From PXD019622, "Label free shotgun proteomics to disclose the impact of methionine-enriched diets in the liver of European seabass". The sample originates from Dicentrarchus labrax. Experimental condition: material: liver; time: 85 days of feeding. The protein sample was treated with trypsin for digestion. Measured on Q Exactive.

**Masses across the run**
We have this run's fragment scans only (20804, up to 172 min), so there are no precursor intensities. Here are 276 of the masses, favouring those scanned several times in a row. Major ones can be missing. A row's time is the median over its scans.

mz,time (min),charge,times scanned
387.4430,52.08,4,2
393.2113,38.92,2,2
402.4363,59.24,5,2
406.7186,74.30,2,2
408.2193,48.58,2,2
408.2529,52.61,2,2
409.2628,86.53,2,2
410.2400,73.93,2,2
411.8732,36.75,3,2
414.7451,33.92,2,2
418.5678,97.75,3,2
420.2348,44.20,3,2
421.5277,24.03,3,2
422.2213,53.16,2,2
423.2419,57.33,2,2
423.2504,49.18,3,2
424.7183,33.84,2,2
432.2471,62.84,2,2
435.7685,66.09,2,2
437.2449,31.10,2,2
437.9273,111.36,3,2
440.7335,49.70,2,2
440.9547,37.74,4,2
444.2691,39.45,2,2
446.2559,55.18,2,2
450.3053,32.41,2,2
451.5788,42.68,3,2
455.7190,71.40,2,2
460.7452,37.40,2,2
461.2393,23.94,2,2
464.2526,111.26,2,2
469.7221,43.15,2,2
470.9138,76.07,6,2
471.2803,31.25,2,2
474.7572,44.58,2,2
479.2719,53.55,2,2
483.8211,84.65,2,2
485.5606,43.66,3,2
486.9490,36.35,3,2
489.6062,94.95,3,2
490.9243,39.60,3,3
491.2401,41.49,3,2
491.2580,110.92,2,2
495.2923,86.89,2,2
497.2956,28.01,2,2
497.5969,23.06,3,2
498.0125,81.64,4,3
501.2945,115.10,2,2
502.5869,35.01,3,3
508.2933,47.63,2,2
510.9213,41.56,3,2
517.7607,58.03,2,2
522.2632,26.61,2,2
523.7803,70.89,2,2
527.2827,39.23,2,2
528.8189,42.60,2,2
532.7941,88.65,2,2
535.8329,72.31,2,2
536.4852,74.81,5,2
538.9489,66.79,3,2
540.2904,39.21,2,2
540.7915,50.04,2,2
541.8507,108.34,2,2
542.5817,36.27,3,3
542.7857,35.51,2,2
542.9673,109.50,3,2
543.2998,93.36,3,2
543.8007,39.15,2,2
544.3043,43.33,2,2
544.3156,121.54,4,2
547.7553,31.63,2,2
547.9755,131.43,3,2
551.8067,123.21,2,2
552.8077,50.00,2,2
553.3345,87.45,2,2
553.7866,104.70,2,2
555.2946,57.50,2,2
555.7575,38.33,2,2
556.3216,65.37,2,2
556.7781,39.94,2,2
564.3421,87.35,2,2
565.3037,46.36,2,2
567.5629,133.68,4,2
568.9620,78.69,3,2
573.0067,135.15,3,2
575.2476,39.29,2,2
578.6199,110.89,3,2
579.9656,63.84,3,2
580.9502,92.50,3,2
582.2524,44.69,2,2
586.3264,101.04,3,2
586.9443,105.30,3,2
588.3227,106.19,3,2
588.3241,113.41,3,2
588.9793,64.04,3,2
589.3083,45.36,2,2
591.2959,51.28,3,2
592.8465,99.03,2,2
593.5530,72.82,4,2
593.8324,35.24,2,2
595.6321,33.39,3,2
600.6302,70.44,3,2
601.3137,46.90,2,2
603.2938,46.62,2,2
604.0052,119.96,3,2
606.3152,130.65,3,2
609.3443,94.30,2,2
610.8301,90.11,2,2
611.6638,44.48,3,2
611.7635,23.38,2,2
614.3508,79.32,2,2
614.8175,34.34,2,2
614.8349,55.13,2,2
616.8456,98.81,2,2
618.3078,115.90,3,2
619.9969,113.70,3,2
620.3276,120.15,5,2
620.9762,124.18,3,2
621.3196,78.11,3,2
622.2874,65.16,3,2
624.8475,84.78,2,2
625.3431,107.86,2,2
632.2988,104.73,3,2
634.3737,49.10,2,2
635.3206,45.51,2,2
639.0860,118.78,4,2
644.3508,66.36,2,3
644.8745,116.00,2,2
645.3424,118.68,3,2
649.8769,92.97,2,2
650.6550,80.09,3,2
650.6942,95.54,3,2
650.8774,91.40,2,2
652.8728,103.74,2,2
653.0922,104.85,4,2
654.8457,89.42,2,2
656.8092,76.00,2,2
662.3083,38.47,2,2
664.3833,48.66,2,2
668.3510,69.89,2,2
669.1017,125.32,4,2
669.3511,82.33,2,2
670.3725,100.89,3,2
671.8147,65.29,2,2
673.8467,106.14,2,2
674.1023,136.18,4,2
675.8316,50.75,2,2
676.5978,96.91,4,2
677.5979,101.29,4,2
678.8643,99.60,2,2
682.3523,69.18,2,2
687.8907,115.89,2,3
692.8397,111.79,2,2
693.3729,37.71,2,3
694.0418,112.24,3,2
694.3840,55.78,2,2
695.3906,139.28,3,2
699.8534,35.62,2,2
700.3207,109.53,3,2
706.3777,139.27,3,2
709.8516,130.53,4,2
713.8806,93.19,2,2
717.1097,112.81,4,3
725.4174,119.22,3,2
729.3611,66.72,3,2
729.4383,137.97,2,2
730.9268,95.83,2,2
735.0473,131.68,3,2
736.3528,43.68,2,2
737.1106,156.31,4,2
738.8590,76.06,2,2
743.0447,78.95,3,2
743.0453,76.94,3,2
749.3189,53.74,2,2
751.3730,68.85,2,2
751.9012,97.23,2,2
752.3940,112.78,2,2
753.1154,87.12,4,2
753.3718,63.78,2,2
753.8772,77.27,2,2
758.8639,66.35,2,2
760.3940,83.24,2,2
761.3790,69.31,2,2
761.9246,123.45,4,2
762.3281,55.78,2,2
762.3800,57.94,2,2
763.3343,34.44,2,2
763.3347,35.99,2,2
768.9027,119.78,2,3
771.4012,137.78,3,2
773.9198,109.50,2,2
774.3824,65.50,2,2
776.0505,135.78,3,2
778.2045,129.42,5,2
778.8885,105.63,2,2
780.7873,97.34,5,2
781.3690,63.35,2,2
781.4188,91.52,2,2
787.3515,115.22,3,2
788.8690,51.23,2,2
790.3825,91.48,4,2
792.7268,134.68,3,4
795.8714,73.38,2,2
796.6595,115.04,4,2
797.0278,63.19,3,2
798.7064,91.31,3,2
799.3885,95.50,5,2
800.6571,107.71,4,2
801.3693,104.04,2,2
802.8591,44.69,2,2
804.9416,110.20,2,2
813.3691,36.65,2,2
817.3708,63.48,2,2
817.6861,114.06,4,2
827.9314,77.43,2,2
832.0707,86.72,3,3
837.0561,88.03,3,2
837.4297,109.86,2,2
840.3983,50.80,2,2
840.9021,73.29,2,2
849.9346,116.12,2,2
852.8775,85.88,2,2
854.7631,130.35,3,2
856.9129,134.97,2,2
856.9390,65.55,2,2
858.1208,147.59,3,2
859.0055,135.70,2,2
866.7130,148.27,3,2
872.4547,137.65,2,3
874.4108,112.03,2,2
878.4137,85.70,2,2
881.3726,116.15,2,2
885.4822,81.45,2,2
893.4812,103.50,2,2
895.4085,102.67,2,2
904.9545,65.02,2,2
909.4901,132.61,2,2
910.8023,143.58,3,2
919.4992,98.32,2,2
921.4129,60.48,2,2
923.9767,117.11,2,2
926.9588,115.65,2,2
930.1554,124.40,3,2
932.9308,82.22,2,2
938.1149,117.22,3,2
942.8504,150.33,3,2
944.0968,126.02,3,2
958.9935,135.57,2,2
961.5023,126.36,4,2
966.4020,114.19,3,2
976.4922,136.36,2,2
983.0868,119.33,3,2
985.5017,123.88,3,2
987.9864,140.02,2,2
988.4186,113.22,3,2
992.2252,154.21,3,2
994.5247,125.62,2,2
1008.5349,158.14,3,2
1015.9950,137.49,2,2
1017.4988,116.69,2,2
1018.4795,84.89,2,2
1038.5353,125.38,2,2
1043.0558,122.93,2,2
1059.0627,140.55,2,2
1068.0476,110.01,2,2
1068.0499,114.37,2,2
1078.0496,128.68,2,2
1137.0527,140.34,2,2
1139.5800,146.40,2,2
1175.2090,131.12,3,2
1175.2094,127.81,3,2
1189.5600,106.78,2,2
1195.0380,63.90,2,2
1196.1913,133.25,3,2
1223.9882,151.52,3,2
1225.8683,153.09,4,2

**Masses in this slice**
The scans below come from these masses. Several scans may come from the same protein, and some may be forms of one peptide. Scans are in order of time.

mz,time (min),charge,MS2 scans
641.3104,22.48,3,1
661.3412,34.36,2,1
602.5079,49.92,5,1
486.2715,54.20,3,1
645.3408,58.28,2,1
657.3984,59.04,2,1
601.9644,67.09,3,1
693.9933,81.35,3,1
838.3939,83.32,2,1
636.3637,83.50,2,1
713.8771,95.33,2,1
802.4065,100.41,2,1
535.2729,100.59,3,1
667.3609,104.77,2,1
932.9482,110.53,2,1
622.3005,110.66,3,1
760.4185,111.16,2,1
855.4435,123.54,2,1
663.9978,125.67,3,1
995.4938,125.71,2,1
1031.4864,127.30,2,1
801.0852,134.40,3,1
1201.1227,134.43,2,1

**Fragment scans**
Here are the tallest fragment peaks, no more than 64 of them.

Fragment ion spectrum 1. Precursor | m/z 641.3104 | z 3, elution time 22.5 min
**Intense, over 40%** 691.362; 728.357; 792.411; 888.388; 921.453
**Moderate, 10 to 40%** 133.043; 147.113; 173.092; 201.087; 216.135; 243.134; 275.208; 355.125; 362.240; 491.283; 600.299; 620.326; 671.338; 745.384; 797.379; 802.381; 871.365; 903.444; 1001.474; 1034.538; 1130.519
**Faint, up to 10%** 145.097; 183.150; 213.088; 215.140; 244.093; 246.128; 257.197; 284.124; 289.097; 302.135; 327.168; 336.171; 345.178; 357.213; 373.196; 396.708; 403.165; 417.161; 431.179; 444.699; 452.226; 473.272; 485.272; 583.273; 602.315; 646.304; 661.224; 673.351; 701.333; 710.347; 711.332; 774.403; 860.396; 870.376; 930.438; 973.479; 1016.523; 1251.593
Labelled peaks: y1 147.113, y2 275.208, y3 362.240, y4 491.283, y5 620.326, y6 691.362, y7 792.411, y7^2 396.708, y8 921.453, y9 1034.538, y11 1251.593, b3 357.213, b4 485.272, b5 600.299, b6 671.338, b6^2 336.171, b7 728.357, b8 888.388, b8^2 444.699, b9 1001.474, b10 1130.519, y2-18 257.197, y4-18 473.272, y5-18 602.315, y6-18 673.351, y7-18 774.403, y8-18 903.444, y8-18^2 452.226, y9-18 1016.523, b5-17 583.273, b6-18^2 327.168, b7-18 710.347, b7-17 711.332, b8-18 870.376, b8-17 871.365, a8 860.396, a9 973.479, internal-TA-28 145.097, internal-TA 173.092, internal-AE 201.087, internal-LE-28 215.140, internal-SK 216.135, internal-LE 243.134, internal-QD 244.093, internal-ETA-18 284.124, internal-AGC(cam) 289.097, internal-ETA 302.135, internal-ESK 345.178, internal-C(cam)LE 403.165, internal-AEES 417.161, internal-ETAE 431.179, Imm-C(cam) 133.043
Potential peptides:
#1 KVEQDAGC(cam)LETAEESKK (confidence 99%)
From: Myosin-9 (LOC127357124, A0A8C4IEF8)

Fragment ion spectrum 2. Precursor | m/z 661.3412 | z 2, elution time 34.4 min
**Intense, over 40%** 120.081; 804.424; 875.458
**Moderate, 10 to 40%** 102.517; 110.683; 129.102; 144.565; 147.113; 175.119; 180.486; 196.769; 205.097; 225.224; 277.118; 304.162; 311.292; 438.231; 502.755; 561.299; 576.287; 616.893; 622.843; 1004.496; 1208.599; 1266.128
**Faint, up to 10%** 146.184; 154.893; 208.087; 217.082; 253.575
Labelled peaks: y1 175.119, y2 304.162, y4 561.299, y7 804.424, y8 875.458, y8^2 438.231, y9 1004.496, y9^2 502.755, y10^2 576.287, y11 1208.599, internal-GF 205.097, internal-FE 277.118, Imm-F 120.081
Potential peptides:
#1 LGFEAGSVKEER (confidence 99%)
From: Myosin-9 (LOC127357124, A0A8C4IEF8)

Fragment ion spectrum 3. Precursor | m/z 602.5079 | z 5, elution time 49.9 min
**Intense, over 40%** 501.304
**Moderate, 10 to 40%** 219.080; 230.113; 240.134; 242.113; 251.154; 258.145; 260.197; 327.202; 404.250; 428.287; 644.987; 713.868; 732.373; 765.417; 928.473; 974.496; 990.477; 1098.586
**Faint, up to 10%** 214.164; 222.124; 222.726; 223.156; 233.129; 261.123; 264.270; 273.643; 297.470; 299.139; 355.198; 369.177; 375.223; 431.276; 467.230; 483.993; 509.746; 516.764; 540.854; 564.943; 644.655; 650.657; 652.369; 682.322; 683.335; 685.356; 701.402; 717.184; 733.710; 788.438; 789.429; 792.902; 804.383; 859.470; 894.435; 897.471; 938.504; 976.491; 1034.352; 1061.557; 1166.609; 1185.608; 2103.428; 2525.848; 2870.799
Labelled peaks: y2 260.197, y4 404.250, y5 501.304, y5^2 251.154, y7 765.417, y8 928.473, y10 1098.586, y11 1185.608, b2 258.145, b2-18 240.134, b3-18 369.177, b6-18 652.369, b7-18 789.429, b10-18 1061.557, internal-PGS 242.113, internal-PGSL 355.198
Potential peptides:
#1 EKELAVHQSGHNSGVIHSGIYYTPGSLK (confidence 90%)
From: L-2-hydroxyglutarate dehydrogenase, mitochondrial (l2hgdh, A0A8C4IQ18)

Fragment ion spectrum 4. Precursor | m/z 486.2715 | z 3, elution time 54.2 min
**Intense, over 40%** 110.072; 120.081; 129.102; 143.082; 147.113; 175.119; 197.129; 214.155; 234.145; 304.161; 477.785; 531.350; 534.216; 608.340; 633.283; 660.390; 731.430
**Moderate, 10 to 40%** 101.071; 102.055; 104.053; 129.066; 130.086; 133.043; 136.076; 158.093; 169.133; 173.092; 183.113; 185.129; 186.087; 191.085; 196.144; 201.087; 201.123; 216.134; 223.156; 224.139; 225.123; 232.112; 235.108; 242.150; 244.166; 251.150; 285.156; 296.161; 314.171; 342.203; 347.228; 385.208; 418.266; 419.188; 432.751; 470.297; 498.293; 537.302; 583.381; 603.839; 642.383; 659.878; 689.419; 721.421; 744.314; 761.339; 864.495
Labelled peaks: y1 175.119, y2 304.161, y3 419.188, y4 534.216, y5 633.283, y6 761.339, b4 470.297, b5 583.381, y1-17 158.093, y6-17 744.314, internal-EVI 342.203, Imm-Q 101.071, Imm-E 102.055
Potential peptides:
#1 LKEVILQVDDER (confidence 99%)
From: Myosin-9 (LOC127357124, A0A8C4IEF8)
Probably mixed in: QLAELAISK (2+), giving y1 147.113, y2 234.145, b2 242.150, y3 347.228, y4 418.266, y5 531.350, y6 660.390, y7 731.430

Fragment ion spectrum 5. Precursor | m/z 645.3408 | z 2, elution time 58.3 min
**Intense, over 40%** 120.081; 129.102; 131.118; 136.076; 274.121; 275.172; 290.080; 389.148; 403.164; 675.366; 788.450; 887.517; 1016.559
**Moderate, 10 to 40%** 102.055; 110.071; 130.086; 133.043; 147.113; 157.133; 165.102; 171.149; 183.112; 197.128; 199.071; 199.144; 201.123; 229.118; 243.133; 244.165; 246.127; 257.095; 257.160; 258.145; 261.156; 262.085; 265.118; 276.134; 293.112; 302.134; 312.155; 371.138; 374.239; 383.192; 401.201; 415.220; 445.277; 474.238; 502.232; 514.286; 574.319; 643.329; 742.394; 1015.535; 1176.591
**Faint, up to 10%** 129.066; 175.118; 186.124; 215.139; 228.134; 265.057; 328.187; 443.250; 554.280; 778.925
Labelled peaks: y1 147.113, y2 275.172, y3 374.239, y4 445.277, y5 574.319, y6 675.366, y7 788.450, y8 887.517, y9 1016.559, y10 1176.591, b2 274.121, b3 403.164, b4 502.232, y1-18 129.102, y1-17 130.086, y2-18 257.160, y2-17 258.145, a2 246.127, a4 474.238, internal-IT-18 197.128, internal-EV-28 201.123, internal-IT 215.139, internal-VQ 228.134, internal-EV 229.118, internal-C(cam)E-28 262.085, internal-C(cam)E 290.080, internal-TEA 302.134, internal-C(cam)EV-18 371.138, internal-C(cam)EV 389.148, internal-TEAV 401.201, internal-ITEA 415.220, internal-EVIT 443.250, Imm-E 102.055, Imm-C(cam) 133.043
Potential peptides:
#1 IC(cam)EVITEAVQK (confidence 99%)
From: Tripeptidyl-peptidase 2 (tpp2, A0A8C4GJ14)

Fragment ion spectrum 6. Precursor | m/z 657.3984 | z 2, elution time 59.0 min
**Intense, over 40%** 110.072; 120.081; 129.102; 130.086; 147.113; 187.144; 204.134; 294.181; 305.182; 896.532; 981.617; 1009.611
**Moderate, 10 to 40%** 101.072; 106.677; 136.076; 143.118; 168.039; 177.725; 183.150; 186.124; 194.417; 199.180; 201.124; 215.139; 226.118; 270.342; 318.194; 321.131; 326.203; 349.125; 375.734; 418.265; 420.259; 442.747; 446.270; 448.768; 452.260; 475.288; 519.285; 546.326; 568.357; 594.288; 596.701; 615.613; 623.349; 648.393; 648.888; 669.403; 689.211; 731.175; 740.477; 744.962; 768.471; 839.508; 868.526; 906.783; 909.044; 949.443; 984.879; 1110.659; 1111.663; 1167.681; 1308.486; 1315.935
Labelled peaks: y1 147.113, y2 204.134, y3 305.182, y4 418.265, b7 896.532, b7^2 448.768, b8 1009.611, b9 1110.659, b10 1167.681, y1-18 129.102, y1-17 130.086, y2-18 186.124, a8 981.617, precursor-18^2 648.393, precursor-17^2 648.888, b9+i 1111.663
Potential peptides:
#1 LREILRDLTGK (confidence 90%)
From: ribonuclease H (A0A8C4NSX5)

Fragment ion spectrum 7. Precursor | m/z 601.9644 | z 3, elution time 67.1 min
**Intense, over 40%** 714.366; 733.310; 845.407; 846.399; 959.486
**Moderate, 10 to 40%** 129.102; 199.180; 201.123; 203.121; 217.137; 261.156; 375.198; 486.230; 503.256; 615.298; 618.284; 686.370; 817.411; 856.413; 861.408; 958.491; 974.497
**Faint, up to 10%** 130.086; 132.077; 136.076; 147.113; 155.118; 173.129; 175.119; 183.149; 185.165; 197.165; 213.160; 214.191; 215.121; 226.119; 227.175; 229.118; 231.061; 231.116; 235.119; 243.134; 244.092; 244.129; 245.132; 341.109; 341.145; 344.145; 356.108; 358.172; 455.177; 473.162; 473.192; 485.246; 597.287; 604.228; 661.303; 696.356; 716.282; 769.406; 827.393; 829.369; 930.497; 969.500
Labelled peaks: y1 147.113, y2 261.156, y3 375.198, y4 503.256, y5 618.284, y6 733.310, y7 846.399, y8 959.486, b5 615.298, b6 714.366, b7 845.407, b8 958.491, y1-18 129.102, y1-17 130.086, y2-17 244.129, y3-17 358.172, y4-18 485.246, y4-17 486.230, y6-17 716.282, y7-17 829.369, b5-18 597.287, b6-18 696.356, b7-18 827.393, a2 214.191, a6 686.370, a7 817.411, a8 930.497, internal-LL-28 199.180, internal-LD-28 201.123, internal-VM-28 203.121, internal-ML-28 217.137, internal-LL 227.175, internal-LD 229.118, internal-DD 231.061, internal-VM 231.116, internal-IE 243.134, internal-DQ 244.092, internal-ML 245.132, internal-EDV 344.145, internal-DDQN 473.162
Potential peptides:
#1 KIEEDVMLLDDQNNK (confidence 99%)
From: Myosin-9 (LOC127357124, A0A8C4IEF8)

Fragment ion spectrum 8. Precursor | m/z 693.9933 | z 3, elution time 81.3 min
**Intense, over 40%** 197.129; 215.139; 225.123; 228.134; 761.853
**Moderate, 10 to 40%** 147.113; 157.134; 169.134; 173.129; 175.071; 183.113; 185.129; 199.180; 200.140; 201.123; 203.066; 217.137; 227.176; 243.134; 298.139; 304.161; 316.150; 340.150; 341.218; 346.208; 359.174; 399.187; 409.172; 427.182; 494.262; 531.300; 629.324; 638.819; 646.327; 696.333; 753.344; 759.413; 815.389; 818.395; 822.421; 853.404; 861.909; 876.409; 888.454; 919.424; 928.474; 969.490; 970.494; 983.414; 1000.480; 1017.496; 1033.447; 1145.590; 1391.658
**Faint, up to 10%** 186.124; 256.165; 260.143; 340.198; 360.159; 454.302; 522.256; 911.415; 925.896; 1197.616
Labelled peaks: y1 147.113, y4 531.300, y5 646.327, y6 759.413, y7 888.454, y8 1017.496, y9 1145.590, y10^2 638.819, y11 1391.658, y11^2 696.333, y12^2 761.853, y13^2 818.395, y14^2 861.909, y15^2 919.424, b2 243.134, y12-17^2 753.344, b2-18 225.123, b3-18 340.150, b4-18 427.182, a2 215.139, internal-SL-28 173.129, internal-DS-28 175.071, internal-SL-18 183.113, internal-SL 201.123, internal-DS 203.066, internal-MK 260.143, internal-LDS-18 298.139, internal-LDS 316.150, internal-LMD 360.159
Potential peptides:
#1 ELDSLMDMKEELDRNNK (confidence 99%)
From: Myosin-9 (LOC127357124, A0A8C4IEF8)

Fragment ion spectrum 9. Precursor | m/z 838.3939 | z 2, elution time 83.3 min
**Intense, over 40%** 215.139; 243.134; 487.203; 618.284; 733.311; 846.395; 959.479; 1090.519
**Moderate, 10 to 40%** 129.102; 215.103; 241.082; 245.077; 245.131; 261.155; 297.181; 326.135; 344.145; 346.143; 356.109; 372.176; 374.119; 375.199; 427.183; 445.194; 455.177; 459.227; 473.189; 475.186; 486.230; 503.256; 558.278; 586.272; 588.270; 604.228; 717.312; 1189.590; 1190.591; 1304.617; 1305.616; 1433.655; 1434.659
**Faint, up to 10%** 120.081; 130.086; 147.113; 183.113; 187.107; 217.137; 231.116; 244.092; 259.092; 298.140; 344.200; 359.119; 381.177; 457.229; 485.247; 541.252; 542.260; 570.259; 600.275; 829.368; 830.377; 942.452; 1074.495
Compared with scan 7, the neutral mass is about 128.10 Da lighter. Shared peaks include scan 7's y1, y2, y3, y4, y5, y6, y7 and y8. Moved by the same mass: that scan's b5 to 487.203 (b4 here), b6 to 586.272 (b5 here), b7 to 717.312 (b6 here).
Labelled peaks: y1 147.113, y2 261.155, y3 375.199, y4 503.256, y5 618.284, y6 733.311, y7 846.395, y8 959.479, y9 1090.519, y10 1189.590, y11 1304.617, y12 1433.655, b2 243.134, b3 372.176, b4 487.203, b5 586.272, b6 717.312, y1-18 129.102, y1-17 130.086, y4-18 485.247, y4-17 486.230, y5-18 600.275, y7-17 829.368, y8-17 942.452, a2 215.139, a5 558.278, internal-DV-28 187.107, internal-DV 215.103, internal-ML-28 217.137, internal-VM 231.116, internal-EE-18 241.082, internal-DQ 244.092, internal-ED 245.077, internal-ML 245.131, internal-EE 259.092, internal-EDV-18 326.135, internal-EDV 344.145, internal-VML 344.200, internal-DVM 346.143, internal-EED-18 356.109, internal-DDQ 359.119, internal-EED 374.119, internal-LLDD 457.229, internal-DVML 459.227, internal-EEDV 473.189, internal-EDVM 475.186, y10+i 1190.591, y11+i 1305.616, y12+i 1434.659
Potential peptides:
#1 IEEDVMLLDDQNNK (confidence 99%)
From: Myosin-9 (LOC127357124, A0A8C4IEF8)

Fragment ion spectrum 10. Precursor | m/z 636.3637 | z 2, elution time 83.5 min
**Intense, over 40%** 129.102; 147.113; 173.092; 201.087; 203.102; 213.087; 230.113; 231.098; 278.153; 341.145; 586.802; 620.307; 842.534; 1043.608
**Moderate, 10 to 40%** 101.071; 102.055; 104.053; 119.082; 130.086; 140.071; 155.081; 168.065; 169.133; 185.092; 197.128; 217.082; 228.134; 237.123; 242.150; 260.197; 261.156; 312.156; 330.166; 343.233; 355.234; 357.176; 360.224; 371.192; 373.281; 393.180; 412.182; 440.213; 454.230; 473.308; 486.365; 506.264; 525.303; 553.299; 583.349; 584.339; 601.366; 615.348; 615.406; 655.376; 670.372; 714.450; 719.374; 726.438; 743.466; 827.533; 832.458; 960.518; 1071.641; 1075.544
Labelled peaks: y1 147.113, y2 260.197, y3 373.281, y4 486.365, y5 615.406, y6 743.466, y7 842.534, y9 1071.641, b2 201.087, y1-18 129.102, y1-17 130.086, y6-17 726.438, b4-18 412.182, a2 173.092, internal-VQE 357.176, internal-QEL 371.192, Imm-Q 101.071, Imm-E 102.055
Potential peptides:
#1 AETQVQELLLK (confidence 99%)
From: Myosin-9 (LOC127357124, A0A8C4IEF8)
Probably mixed in: VPDQLVNLDMK (2+), giving b2 197.128, y2 278.153, b3 312.156, y3 393.180, b4 440.213, y4 506.264, b5 553.299, y5 620.307, y6 719.374, y7 832.458, y8 960.518, y9 1075.544

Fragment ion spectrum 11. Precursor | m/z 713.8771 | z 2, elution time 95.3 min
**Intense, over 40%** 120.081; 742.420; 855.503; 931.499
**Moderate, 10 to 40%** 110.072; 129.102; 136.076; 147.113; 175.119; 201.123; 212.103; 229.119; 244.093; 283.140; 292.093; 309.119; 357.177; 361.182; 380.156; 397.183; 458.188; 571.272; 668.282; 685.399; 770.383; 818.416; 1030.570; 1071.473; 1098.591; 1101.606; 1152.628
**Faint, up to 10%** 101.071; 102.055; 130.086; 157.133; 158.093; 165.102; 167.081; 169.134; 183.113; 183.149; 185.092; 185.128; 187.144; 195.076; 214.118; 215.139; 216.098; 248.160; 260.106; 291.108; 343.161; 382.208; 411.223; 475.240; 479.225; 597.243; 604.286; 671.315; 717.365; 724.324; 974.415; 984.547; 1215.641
Labelled peaks: y1 175.119, y3 475.240, y4 604.286, y5 717.365, y6 818.416, y7 931.499, y8 1030.570, y9 1101.606, y10 1215.641, b2 212.103, b4 397.183, y1-17 158.093, b2-17 195.076, b3-17 309.119, b4-17 380.156, b5-17 479.225, internal-PNA 283.140, internal-LEN 357.177, internal-PNAV 382.208, Imm-E 102.055
Potential peptides:
#1 NPNAVITLENWR (confidence 99%)
From: Protein arginine N-methyltransferase 5 (prmt5, A0A8P4FVG2)
Probably mixed in: IDVNEIGPQALTR (2+), giving b2 229.119, b5 571.272, y6 685.399, y7 742.420, y8 855.503, y9 984.547, y10 1098.591

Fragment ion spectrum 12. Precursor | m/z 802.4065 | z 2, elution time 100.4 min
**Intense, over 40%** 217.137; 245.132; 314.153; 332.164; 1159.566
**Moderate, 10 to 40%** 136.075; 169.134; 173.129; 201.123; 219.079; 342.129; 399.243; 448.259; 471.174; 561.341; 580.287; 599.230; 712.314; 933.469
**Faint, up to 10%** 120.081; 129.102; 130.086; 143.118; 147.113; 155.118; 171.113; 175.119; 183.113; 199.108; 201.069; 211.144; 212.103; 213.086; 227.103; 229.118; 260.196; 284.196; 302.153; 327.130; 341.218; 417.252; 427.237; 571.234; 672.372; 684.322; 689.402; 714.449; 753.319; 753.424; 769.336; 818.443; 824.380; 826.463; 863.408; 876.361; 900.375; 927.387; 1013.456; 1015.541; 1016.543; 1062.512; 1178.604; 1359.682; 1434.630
Labelled peaks: y1 147.113, y2 260.196, y4 448.259, y5 561.341, y6 689.402, y7 818.443, y8 933.469, y9 1062.512, y10 1159.566, y10^2 580.287, y12 1359.682, b2 245.132, b3 332.164, y1-18 129.102, y1-17 130.086, y6-17 672.372, b3-18 314.153, b4-18 427.237, a2 217.137, internal-IG-28 143.118, internal-IG 171.113, internal-SI-28 173.129, internal-SI-18 183.113, internal-PE-28 199.108, internal-MS-18 201.069, internal-SI 201.123, internal-IP 211.144, internal-MS 219.079, internal-PE 227.103, internal-IGM 302.153, internal-PED 342.129, internal-PEDE 471.174, internal-PEDEQ 599.230, internal-PEDEQI 712.314
Potential peptides:
#1 IMSIPEDEQIGMLK (confidence 99%)
From: Myosin-9 (LOC127357124, A0A8C4IEF8)

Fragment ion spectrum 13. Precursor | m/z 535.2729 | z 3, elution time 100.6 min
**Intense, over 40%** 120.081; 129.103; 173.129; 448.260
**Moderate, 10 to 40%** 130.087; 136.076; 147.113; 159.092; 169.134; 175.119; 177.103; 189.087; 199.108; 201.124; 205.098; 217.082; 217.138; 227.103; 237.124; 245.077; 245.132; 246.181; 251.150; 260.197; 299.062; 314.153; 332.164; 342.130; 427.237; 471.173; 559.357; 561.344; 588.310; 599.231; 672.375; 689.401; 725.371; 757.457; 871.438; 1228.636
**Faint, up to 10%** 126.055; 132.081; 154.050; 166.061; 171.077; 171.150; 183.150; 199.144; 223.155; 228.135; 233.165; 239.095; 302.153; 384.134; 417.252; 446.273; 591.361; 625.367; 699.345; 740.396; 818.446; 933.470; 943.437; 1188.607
The same neutral mass as scan 12, at another charge and at about the same time. Recurring here: that scan's b3, y1, y2, y4, y5, y6, y7 and y8.
Labelled peaks: y1 147.113, y2 260.197, y4 448.260, y5 561.344, y6 689.401, y7 818.446, y8 933.470, b2 245.132, b3 332.164, y1-18 129.103, y1-17 130.087, y6-17 672.375, b3-18 314.153, b4-18 427.237, a2 217.138, internal-IGM 302.153, internal-PED 342.130, internal-PEDE 471.173, internal-PEDEQ 599.231
Potential peptides:
#1 IMSIPEDEQIGMLK (confidence 99%)
From: Myosin-9 (LOC127357124, A0A8C4IEF8)

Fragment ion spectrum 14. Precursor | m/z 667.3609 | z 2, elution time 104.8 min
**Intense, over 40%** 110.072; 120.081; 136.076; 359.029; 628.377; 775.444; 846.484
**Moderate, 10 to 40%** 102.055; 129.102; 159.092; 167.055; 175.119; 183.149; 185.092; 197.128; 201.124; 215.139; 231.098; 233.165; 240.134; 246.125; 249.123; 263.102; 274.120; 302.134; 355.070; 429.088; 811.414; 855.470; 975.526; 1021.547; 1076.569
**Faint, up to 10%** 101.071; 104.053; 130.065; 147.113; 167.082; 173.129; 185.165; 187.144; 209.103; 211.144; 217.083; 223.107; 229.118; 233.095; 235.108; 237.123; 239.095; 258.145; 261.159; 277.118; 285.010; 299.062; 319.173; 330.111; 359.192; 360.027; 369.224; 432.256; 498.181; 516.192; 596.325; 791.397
Labelled peaks: y1 175.119, y3 319.173, y4 432.256, y6 628.377, y7 775.444, y8 846.484, y9 975.526, y10 1076.569, b3 258.145, b4 359.192, b3-18 240.134, internal-TEA 302.134, Imm-E 102.055, Imm-F 120.081
Potential peptides:
#1 GSLTEAFPVLSGR (confidence 99%)
From: Tripeptidyl-peptidase 2 (tpp2, A0A8C4GJ14)

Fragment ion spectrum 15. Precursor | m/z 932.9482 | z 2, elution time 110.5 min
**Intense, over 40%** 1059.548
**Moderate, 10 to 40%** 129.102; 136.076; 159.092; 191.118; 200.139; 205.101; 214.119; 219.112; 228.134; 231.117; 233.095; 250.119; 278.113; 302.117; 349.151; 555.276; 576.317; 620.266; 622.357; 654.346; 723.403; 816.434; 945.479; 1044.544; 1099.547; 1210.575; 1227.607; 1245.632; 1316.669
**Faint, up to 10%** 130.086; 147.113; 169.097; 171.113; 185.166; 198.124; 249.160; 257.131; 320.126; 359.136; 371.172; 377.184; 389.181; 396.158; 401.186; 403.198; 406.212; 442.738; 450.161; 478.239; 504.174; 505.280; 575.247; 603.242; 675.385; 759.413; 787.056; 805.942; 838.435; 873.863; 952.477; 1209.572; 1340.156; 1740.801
Labelled peaks: y1 147.113, y4 406.212, y5 505.280, y6 576.317, y7 675.385, y11 1059.548, y12 1245.632, y13 1316.669, b6 620.266, y1-18 129.102, y1-17 130.086, y2-18 200.139, y4-17 389.181, y10-17 945.479, b6-17 603.242, internal-NYA 349.151, internal-WPS 371.172, internal-VNY 377.184, internal-PSAEVA 555.276, Imm-Y 136.076, Imm-W 159.092
Potential peptides:
#1 GDVNYAWPSAEVAVMGAK (confidence 90%)
From: Propionyl-CoA carboxylase beta chain, mitochondrial (pccb, A0A8C4H9D3)

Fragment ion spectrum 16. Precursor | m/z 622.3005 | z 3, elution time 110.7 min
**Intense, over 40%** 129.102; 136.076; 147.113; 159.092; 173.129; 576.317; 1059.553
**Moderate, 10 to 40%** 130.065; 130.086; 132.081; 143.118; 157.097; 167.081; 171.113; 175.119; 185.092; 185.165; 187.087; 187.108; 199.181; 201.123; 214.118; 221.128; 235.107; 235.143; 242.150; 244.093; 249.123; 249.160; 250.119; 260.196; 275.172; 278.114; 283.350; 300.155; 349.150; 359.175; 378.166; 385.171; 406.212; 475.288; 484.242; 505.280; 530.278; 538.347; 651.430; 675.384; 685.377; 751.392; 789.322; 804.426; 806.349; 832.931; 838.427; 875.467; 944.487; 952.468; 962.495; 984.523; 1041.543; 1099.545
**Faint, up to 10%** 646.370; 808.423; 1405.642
Same neutral mass as scan 15, at another charge and at about the same time. The peaks in common include scan 15's y1, y4, y5, y6, y7 and y11.
Labelled peaks: y1 147.113, y3 275.172, y4 406.212, y5 505.280, y6 576.317, y7 675.384, y8 804.426, y9 875.467, y10 962.495, y11 1059.553, y11^2 530.278, b7 806.349, y1-18 129.102, y1-17 130.086, y2-17 201.123, y10-18 944.487, y11-18 1041.543, b7-17 789.322, internal-VA-28 143.118, internal-PS-28 157.097, internal-PS-18 167.081, internal-VA 171.113, internal-PS 185.092, internal-VN 214.118, internal-YA 235.107, internal-NY-28 250.119, internal-NY 278.114, internal-AEV 300.155, internal-NYA 349.150, internal-AVMG 359.175, internal-PSAE 385.171, internal-PSAEV 484.242, Imm-Y 136.076, Imm-W 159.092
Potential peptides:
#1 GDVNYAWPSAEVAVMGAK (confidence 99%)
From: Propionyl-CoA carboxylase beta chain, mitochondrial (pccb, A0A8C4H9D3)

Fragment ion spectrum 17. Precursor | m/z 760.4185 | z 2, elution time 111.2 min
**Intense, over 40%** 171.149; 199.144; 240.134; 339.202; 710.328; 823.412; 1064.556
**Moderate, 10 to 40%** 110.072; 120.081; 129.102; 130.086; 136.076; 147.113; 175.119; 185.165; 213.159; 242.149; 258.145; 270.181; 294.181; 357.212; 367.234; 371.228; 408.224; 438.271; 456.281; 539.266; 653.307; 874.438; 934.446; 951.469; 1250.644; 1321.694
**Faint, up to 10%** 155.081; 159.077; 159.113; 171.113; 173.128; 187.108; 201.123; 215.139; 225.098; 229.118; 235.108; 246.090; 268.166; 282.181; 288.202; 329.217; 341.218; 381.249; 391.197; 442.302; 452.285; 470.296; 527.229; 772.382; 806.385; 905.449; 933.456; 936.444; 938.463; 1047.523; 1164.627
Labelled peaks: y1 147.113, y2 294.181, y3 408.224, y4 539.266, y5 653.307, y6 710.328, y7 823.412, y8 951.469, y9 1064.556, y11 1250.644, y12 1321.694, b2 199.144, b3 270.181, b4 357.212, b5 456.281, y1-18 129.102, y1-17 130.086, y3-17 391.197, y7-17 806.385, y8-17 934.446, y9-17 1047.523, b4-18 339.202, b5-18 438.271, a2 171.149, a4 329.217, internal-AS 159.077, internal-SV-28 159.113, internal-VA 171.113, internal-VL-28 185.165, internal-SV 187.108, internal-VL 213.159, internal-VAS-18 240.134, internal-LQ 242.149, internal-NM 246.090, internal-VAS 258.145, internal-VLQ 341.218, internal-ASVL 371.228, Imm-F 120.081
Potential peptides:
#1 VVASVLQLGNMNFK (confidence 99%)
From: Myosin-9 (LOC127357124, A0A8C4IEF8)

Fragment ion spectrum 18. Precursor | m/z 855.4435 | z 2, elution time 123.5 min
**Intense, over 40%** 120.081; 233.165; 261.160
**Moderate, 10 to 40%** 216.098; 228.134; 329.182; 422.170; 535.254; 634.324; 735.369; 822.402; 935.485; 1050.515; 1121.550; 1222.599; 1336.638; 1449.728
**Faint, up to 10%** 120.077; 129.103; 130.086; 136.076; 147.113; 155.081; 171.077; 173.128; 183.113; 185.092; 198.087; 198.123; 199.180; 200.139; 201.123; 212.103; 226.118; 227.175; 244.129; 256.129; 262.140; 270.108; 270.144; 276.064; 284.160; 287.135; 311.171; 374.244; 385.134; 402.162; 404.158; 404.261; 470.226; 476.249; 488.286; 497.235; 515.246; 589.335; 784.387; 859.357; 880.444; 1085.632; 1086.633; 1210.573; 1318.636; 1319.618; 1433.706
Labelled peaks: no assignments
Potential peptides: not identified

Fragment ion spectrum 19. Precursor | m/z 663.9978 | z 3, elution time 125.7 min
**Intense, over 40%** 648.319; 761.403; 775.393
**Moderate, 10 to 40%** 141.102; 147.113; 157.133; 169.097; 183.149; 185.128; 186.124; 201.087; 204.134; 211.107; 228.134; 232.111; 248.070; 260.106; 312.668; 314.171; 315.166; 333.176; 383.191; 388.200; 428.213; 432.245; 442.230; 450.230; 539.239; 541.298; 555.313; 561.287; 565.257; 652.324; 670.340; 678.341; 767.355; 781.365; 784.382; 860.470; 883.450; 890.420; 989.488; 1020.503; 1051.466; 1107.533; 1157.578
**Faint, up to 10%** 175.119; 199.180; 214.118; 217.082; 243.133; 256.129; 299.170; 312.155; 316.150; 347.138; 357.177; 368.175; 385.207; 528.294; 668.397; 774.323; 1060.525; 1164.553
Labelled peaks: y1 147.113, y2 204.134, y3 333.176, y4 432.245, y5 561.287, y6 648.319, y7 761.403, y8 860.470, y9 1020.503, y10 1107.533, b2 228.134, b3 299.170, b4 428.213, b5 541.298, b6 670.340, b7 784.382, b8 883.450, y2-18 186.124, y3-18 315.166, y3-17 316.150, b2-17 211.107, b6-18 652.324, b7-17 767.355, internal-AE 201.087, internal-NV 214.118, internal-SE 217.082, internal-C(cam)V-28 232.111, internal-EL 243.133, internal-SC(cam) 248.070, internal-C(cam)V 260.106, internal-AEL 314.171, internal-VSC(cam) 347.138, internal-LEN 357.177, internal-QAEL 442.230
Potential peptides:
#1 VQAELENVSC(cam)VLSEVEGK (confidence 99%)
From: Myosin-9 (LOC127357124, A0A8C4IEF8)
Probably mixed in: AIAELGIYPAVDPLDSTSR (3+), giving y1 175.119, b2 185.128, b4 385.207, y4 450.230, b6 555.313, y5 565.257, b7 668.397, y6 678.341, y7 775.393, y8 890.420, y9 989.488, y10 1060.525, y11 1157.578

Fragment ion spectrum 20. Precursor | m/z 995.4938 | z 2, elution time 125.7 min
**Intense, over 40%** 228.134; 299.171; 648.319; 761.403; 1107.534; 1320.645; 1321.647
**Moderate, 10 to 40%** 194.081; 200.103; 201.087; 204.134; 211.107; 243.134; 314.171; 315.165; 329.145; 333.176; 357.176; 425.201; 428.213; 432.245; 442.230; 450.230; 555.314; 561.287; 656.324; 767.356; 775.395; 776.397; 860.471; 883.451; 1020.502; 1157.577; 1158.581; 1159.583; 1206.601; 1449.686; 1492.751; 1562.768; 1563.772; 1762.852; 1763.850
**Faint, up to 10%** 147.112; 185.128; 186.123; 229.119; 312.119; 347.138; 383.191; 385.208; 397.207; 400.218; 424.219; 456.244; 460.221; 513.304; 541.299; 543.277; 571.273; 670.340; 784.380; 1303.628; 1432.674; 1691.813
The same neutral mass as scan 19, in a different charge state and at about the same time. Shared peaks include scan 19's y3, y4, y5, y6, y7, y8, y9 and y10.
Labelled peaks: y1 147.112, y2 204.134, y3 333.176, y4 432.245, y5 561.287, y6 648.319, y7 761.403, y8 860.471, y9 1020.502, y10 1107.534, y11 1206.601, y12 1320.645, y13 1449.686, y14 1562.768, y15 1691.813, y16 1762.852, b2 228.134, b3 299.171, b4 428.213, b5 541.299, b6 670.340, b7 784.380, b8 883.451, y2-18 186.123, y3-18 315.165, y5-18 543.277, y12-17 1303.628, b2-17 211.107, b7-17 767.356, a4 400.218, a5 513.304, internal-QA 200.103, internal-AE 201.087, internal-EV 229.119, internal-EL 243.134, internal-AEL 314.171, internal-QAE 329.145, internal-VSC(cam) 347.138, internal-LEN 357.176, internal-QAEL 442.230, internal-LENV 456.244, internal-SC(cam)VL 460.221, y12+i 1321.647, y14+i 1563.772, y16+i 1763.850
Potential peptides:
#1 VQAELENVSC(cam)VLSEVEGK (confidence 99%)
From: Myosin-9 (LOC127357124, A0A8C4IEF8)
Probably mixed in: AIAELGIYPAVDPLDSTSR (2+), giving b2 185.128, b4 385.208, y4 450.230, b6 555.314, y7 775.395, y11 1157.577

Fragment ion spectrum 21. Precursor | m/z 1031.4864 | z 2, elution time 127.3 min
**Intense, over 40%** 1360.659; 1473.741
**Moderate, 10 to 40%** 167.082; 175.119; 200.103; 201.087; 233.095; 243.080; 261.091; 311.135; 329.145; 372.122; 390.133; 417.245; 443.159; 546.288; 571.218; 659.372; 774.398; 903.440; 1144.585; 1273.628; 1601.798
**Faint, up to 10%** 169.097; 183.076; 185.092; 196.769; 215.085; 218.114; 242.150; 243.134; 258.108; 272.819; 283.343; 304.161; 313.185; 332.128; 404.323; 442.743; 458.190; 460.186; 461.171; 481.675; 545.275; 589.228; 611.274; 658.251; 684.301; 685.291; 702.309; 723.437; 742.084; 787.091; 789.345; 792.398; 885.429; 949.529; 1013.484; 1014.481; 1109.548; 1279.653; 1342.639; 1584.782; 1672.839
Labelled peaks: y1 175.119, y2 304.161, y3 417.245, y4 546.288, y5 659.372, y6 774.398, y7 903.440, y9 1144.585, y10 1273.628, y11 1360.659, y12 1473.741, y13 1601.798, y14 1672.839, b2 261.091, b3 390.133, b4 461.171, b5 589.228, b6 702.309, b7 789.345, y7-18 885.429, y8-18 1013.484, y8-17 1014.481, y11-18 1342.639, y13-17 1584.782, y13-18^2 792.398, b2-18 243.080, b3-18 372.122, b4-18 443.159, b5-18 571.218, b6-18 684.301, b6-17 685.291, a2 233.095, internal-EA-18 183.076, internal-AQ 200.103, internal-EA 201.087, internal-QL 242.150, internal-EL 243.134, internal-QE 258.108, internal-EAQ-18 311.135, internal-AQL 313.185, internal-EAQ 329.145, internal-MEA 332.128, internal-MEAQ 460.186
Potential peptides:
#1 EMEAQLSELQEDLELER (confidence 99%)
From: Myosin-9 (LOC127357124, A0A8C4IEF8)

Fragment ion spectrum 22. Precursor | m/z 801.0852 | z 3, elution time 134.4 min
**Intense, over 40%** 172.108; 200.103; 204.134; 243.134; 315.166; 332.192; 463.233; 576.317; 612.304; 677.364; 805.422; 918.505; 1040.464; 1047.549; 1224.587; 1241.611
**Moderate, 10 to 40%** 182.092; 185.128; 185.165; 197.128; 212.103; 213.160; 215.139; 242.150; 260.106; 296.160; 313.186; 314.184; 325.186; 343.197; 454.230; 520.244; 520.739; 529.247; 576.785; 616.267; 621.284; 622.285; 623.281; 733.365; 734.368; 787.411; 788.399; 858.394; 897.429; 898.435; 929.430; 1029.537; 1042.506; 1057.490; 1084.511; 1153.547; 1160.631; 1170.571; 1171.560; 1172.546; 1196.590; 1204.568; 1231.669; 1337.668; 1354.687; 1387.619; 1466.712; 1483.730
Labelled peaks: y2 204.134, y3 332.192, y4 463.233, y5 576.317, y6 677.364, y7 805.422, y8 918.505, y9 1047.549, y10 1160.631, y11 1231.669, b2 200.103, b3 313.186, b9 1057.490, b9^2 529.247, b10 1170.571, b11 1241.611, b12 1354.687, b13 1483.730, y3-18 314.184, y3-17 315.166, y7-18 787.411, y7-17 788.399, y9-18 1029.537, b2-18 182.092, b3-17 296.160, b9-17 1040.464, b9-18^2 520.244, b9-17^2 520.739, b10-17 1153.547, b10-18^2 576.785, b11-17 1224.587, b11-18^2 612.304, b12-17 1337.668, b13-17 1466.712, b13-18^2 733.365, a2 172.108, internal-AL 185.128, internal-TL-18 197.128, internal-TL 215.139, internal-LQ 242.150, internal-LE 243.134, internal-MQ 260.106, internal-LQT-18 325.186, internal-LQT 343.197
Potential peptides:
#1 QALESERNELAIELQTLMQGK (confidence 99%)
From: Myosin-9 (LOC127357124, A0A8C4IEF8)

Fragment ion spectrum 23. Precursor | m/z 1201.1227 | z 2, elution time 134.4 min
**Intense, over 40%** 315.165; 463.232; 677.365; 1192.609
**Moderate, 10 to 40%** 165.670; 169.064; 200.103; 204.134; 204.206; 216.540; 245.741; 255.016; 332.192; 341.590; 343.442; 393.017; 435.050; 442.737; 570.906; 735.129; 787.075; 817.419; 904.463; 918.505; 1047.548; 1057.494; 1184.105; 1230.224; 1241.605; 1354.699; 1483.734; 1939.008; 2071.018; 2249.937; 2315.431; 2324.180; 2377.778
Same neutral mass as scan 22, at another charge and at about the same time. The peaks in common include scan 22's b12, b13, y2, y3, y4, y6, y8 and y9.
Labelled peaks: y2 204.134, y3 332.192, y4 463.232, y6 677.365, y8 918.505, y9 1047.548, b2 200.103, b9 1057.494, b11 1241.605, b12 1354.699, b13 1483.734, b17 1939.008, y3-17 315.165, b16-18^2 904.463, precursor-17^2 1192.609
Potential peptides:
#1 QALESERNELAIELQTLMQGK (confidence 90%)
From: Myosin-9 (LOC127357124, A0A8C4IEF8)

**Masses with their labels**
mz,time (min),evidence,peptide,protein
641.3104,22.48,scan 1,KVEQDAGC(cam)LETAEESKK,Myosin-9 (A0A8C4IEF8)
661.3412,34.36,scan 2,LGFEAGSVKEER,Myosin-9 (A0A8C4IEF8)
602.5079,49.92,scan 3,EKELAVHQSGHNSGVIHSGIYYTPGSLK,l2hgdh
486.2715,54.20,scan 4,LKEVILQVDDER,Myosin-9 (A0A8C4IEF8)
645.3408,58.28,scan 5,IC(cam)EVITEAVQK,tpp2
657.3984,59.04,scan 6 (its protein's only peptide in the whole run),LREILRDLTGK,ribonuclease H (A0A8C4NSX5) (rests on one peptide)
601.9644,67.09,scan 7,KIEEDVMLLDDQNNK,Myosin-9 (A0A8C4IEF8)
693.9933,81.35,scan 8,ELDSLMDMKEELDRNNK,Myosin-9 (A0A8C4IEF8)
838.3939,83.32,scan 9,IEEDVMLLDDQNNK,Myosin-9 (A0A8C4IEF8)
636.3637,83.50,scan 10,AETQVQELLLK,Myosin-9 (A0A8C4IEF8)
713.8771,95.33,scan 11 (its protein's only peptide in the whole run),NPNAVITLENWR,prmt5 (rests on one peptide)
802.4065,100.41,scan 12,IMSIPEDEQIGMLK,Myosin-9 (A0A8C4IEF8)
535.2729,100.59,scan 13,IMSIPEDEQIGMLK,Myosin-9 (A0A8C4IEF8)
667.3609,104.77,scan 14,GSLTEAFPVLSGR,tpp2
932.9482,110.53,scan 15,GDVNYAWPSAEVAVMGAK,pccb
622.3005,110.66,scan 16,GDVNYAWPSAEVAVMGAK,pccb
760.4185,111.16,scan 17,VVASVLQLGNMNFK,Myosin-9 (A0A8C4IEF8)
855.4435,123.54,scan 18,unassigned,-
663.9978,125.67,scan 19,VQAELENVSC(cam)VLSEVEGK,Myosin-9 (A0A8C4IEF8)
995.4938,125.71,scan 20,VQAELENVSC(cam)VLSEVEGK,Myosin-9 (A0A8C4IEF8)
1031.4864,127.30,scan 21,EMEAQLSELQEDLELER,Myosin-9 (A0A8C4IEF8)
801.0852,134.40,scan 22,QALESERNELAIELQTLMQGK,Myosin-9 (A0A8C4IEF8)
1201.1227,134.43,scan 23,QALESERNELAIELQTLMQGK,Myosin-9 (A0A8C4IEF8)

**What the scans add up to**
- Scans 1, 2, 4, 7, 8, 9, 10, 12, 13, 17, 19, 20, 21, 22 and 23: 12 peptides of Myosin-9 (LOC127357124, A0A8C4IEF8). These scans cover residues 37-48, 333-360, 978-992, 1111-1127, 1223-1243, 1253-1263, 1281-1298, 1375-1391, 1487-1503 and 1847-1858 of its 1960 residues.
- Scans 5 and 14: 2 peptides of Tripeptidyl-peptidase 2 (tpp2, A0A8C4GJ14). These scans cover residues 341-351 and 737-749 of its 1297 residues.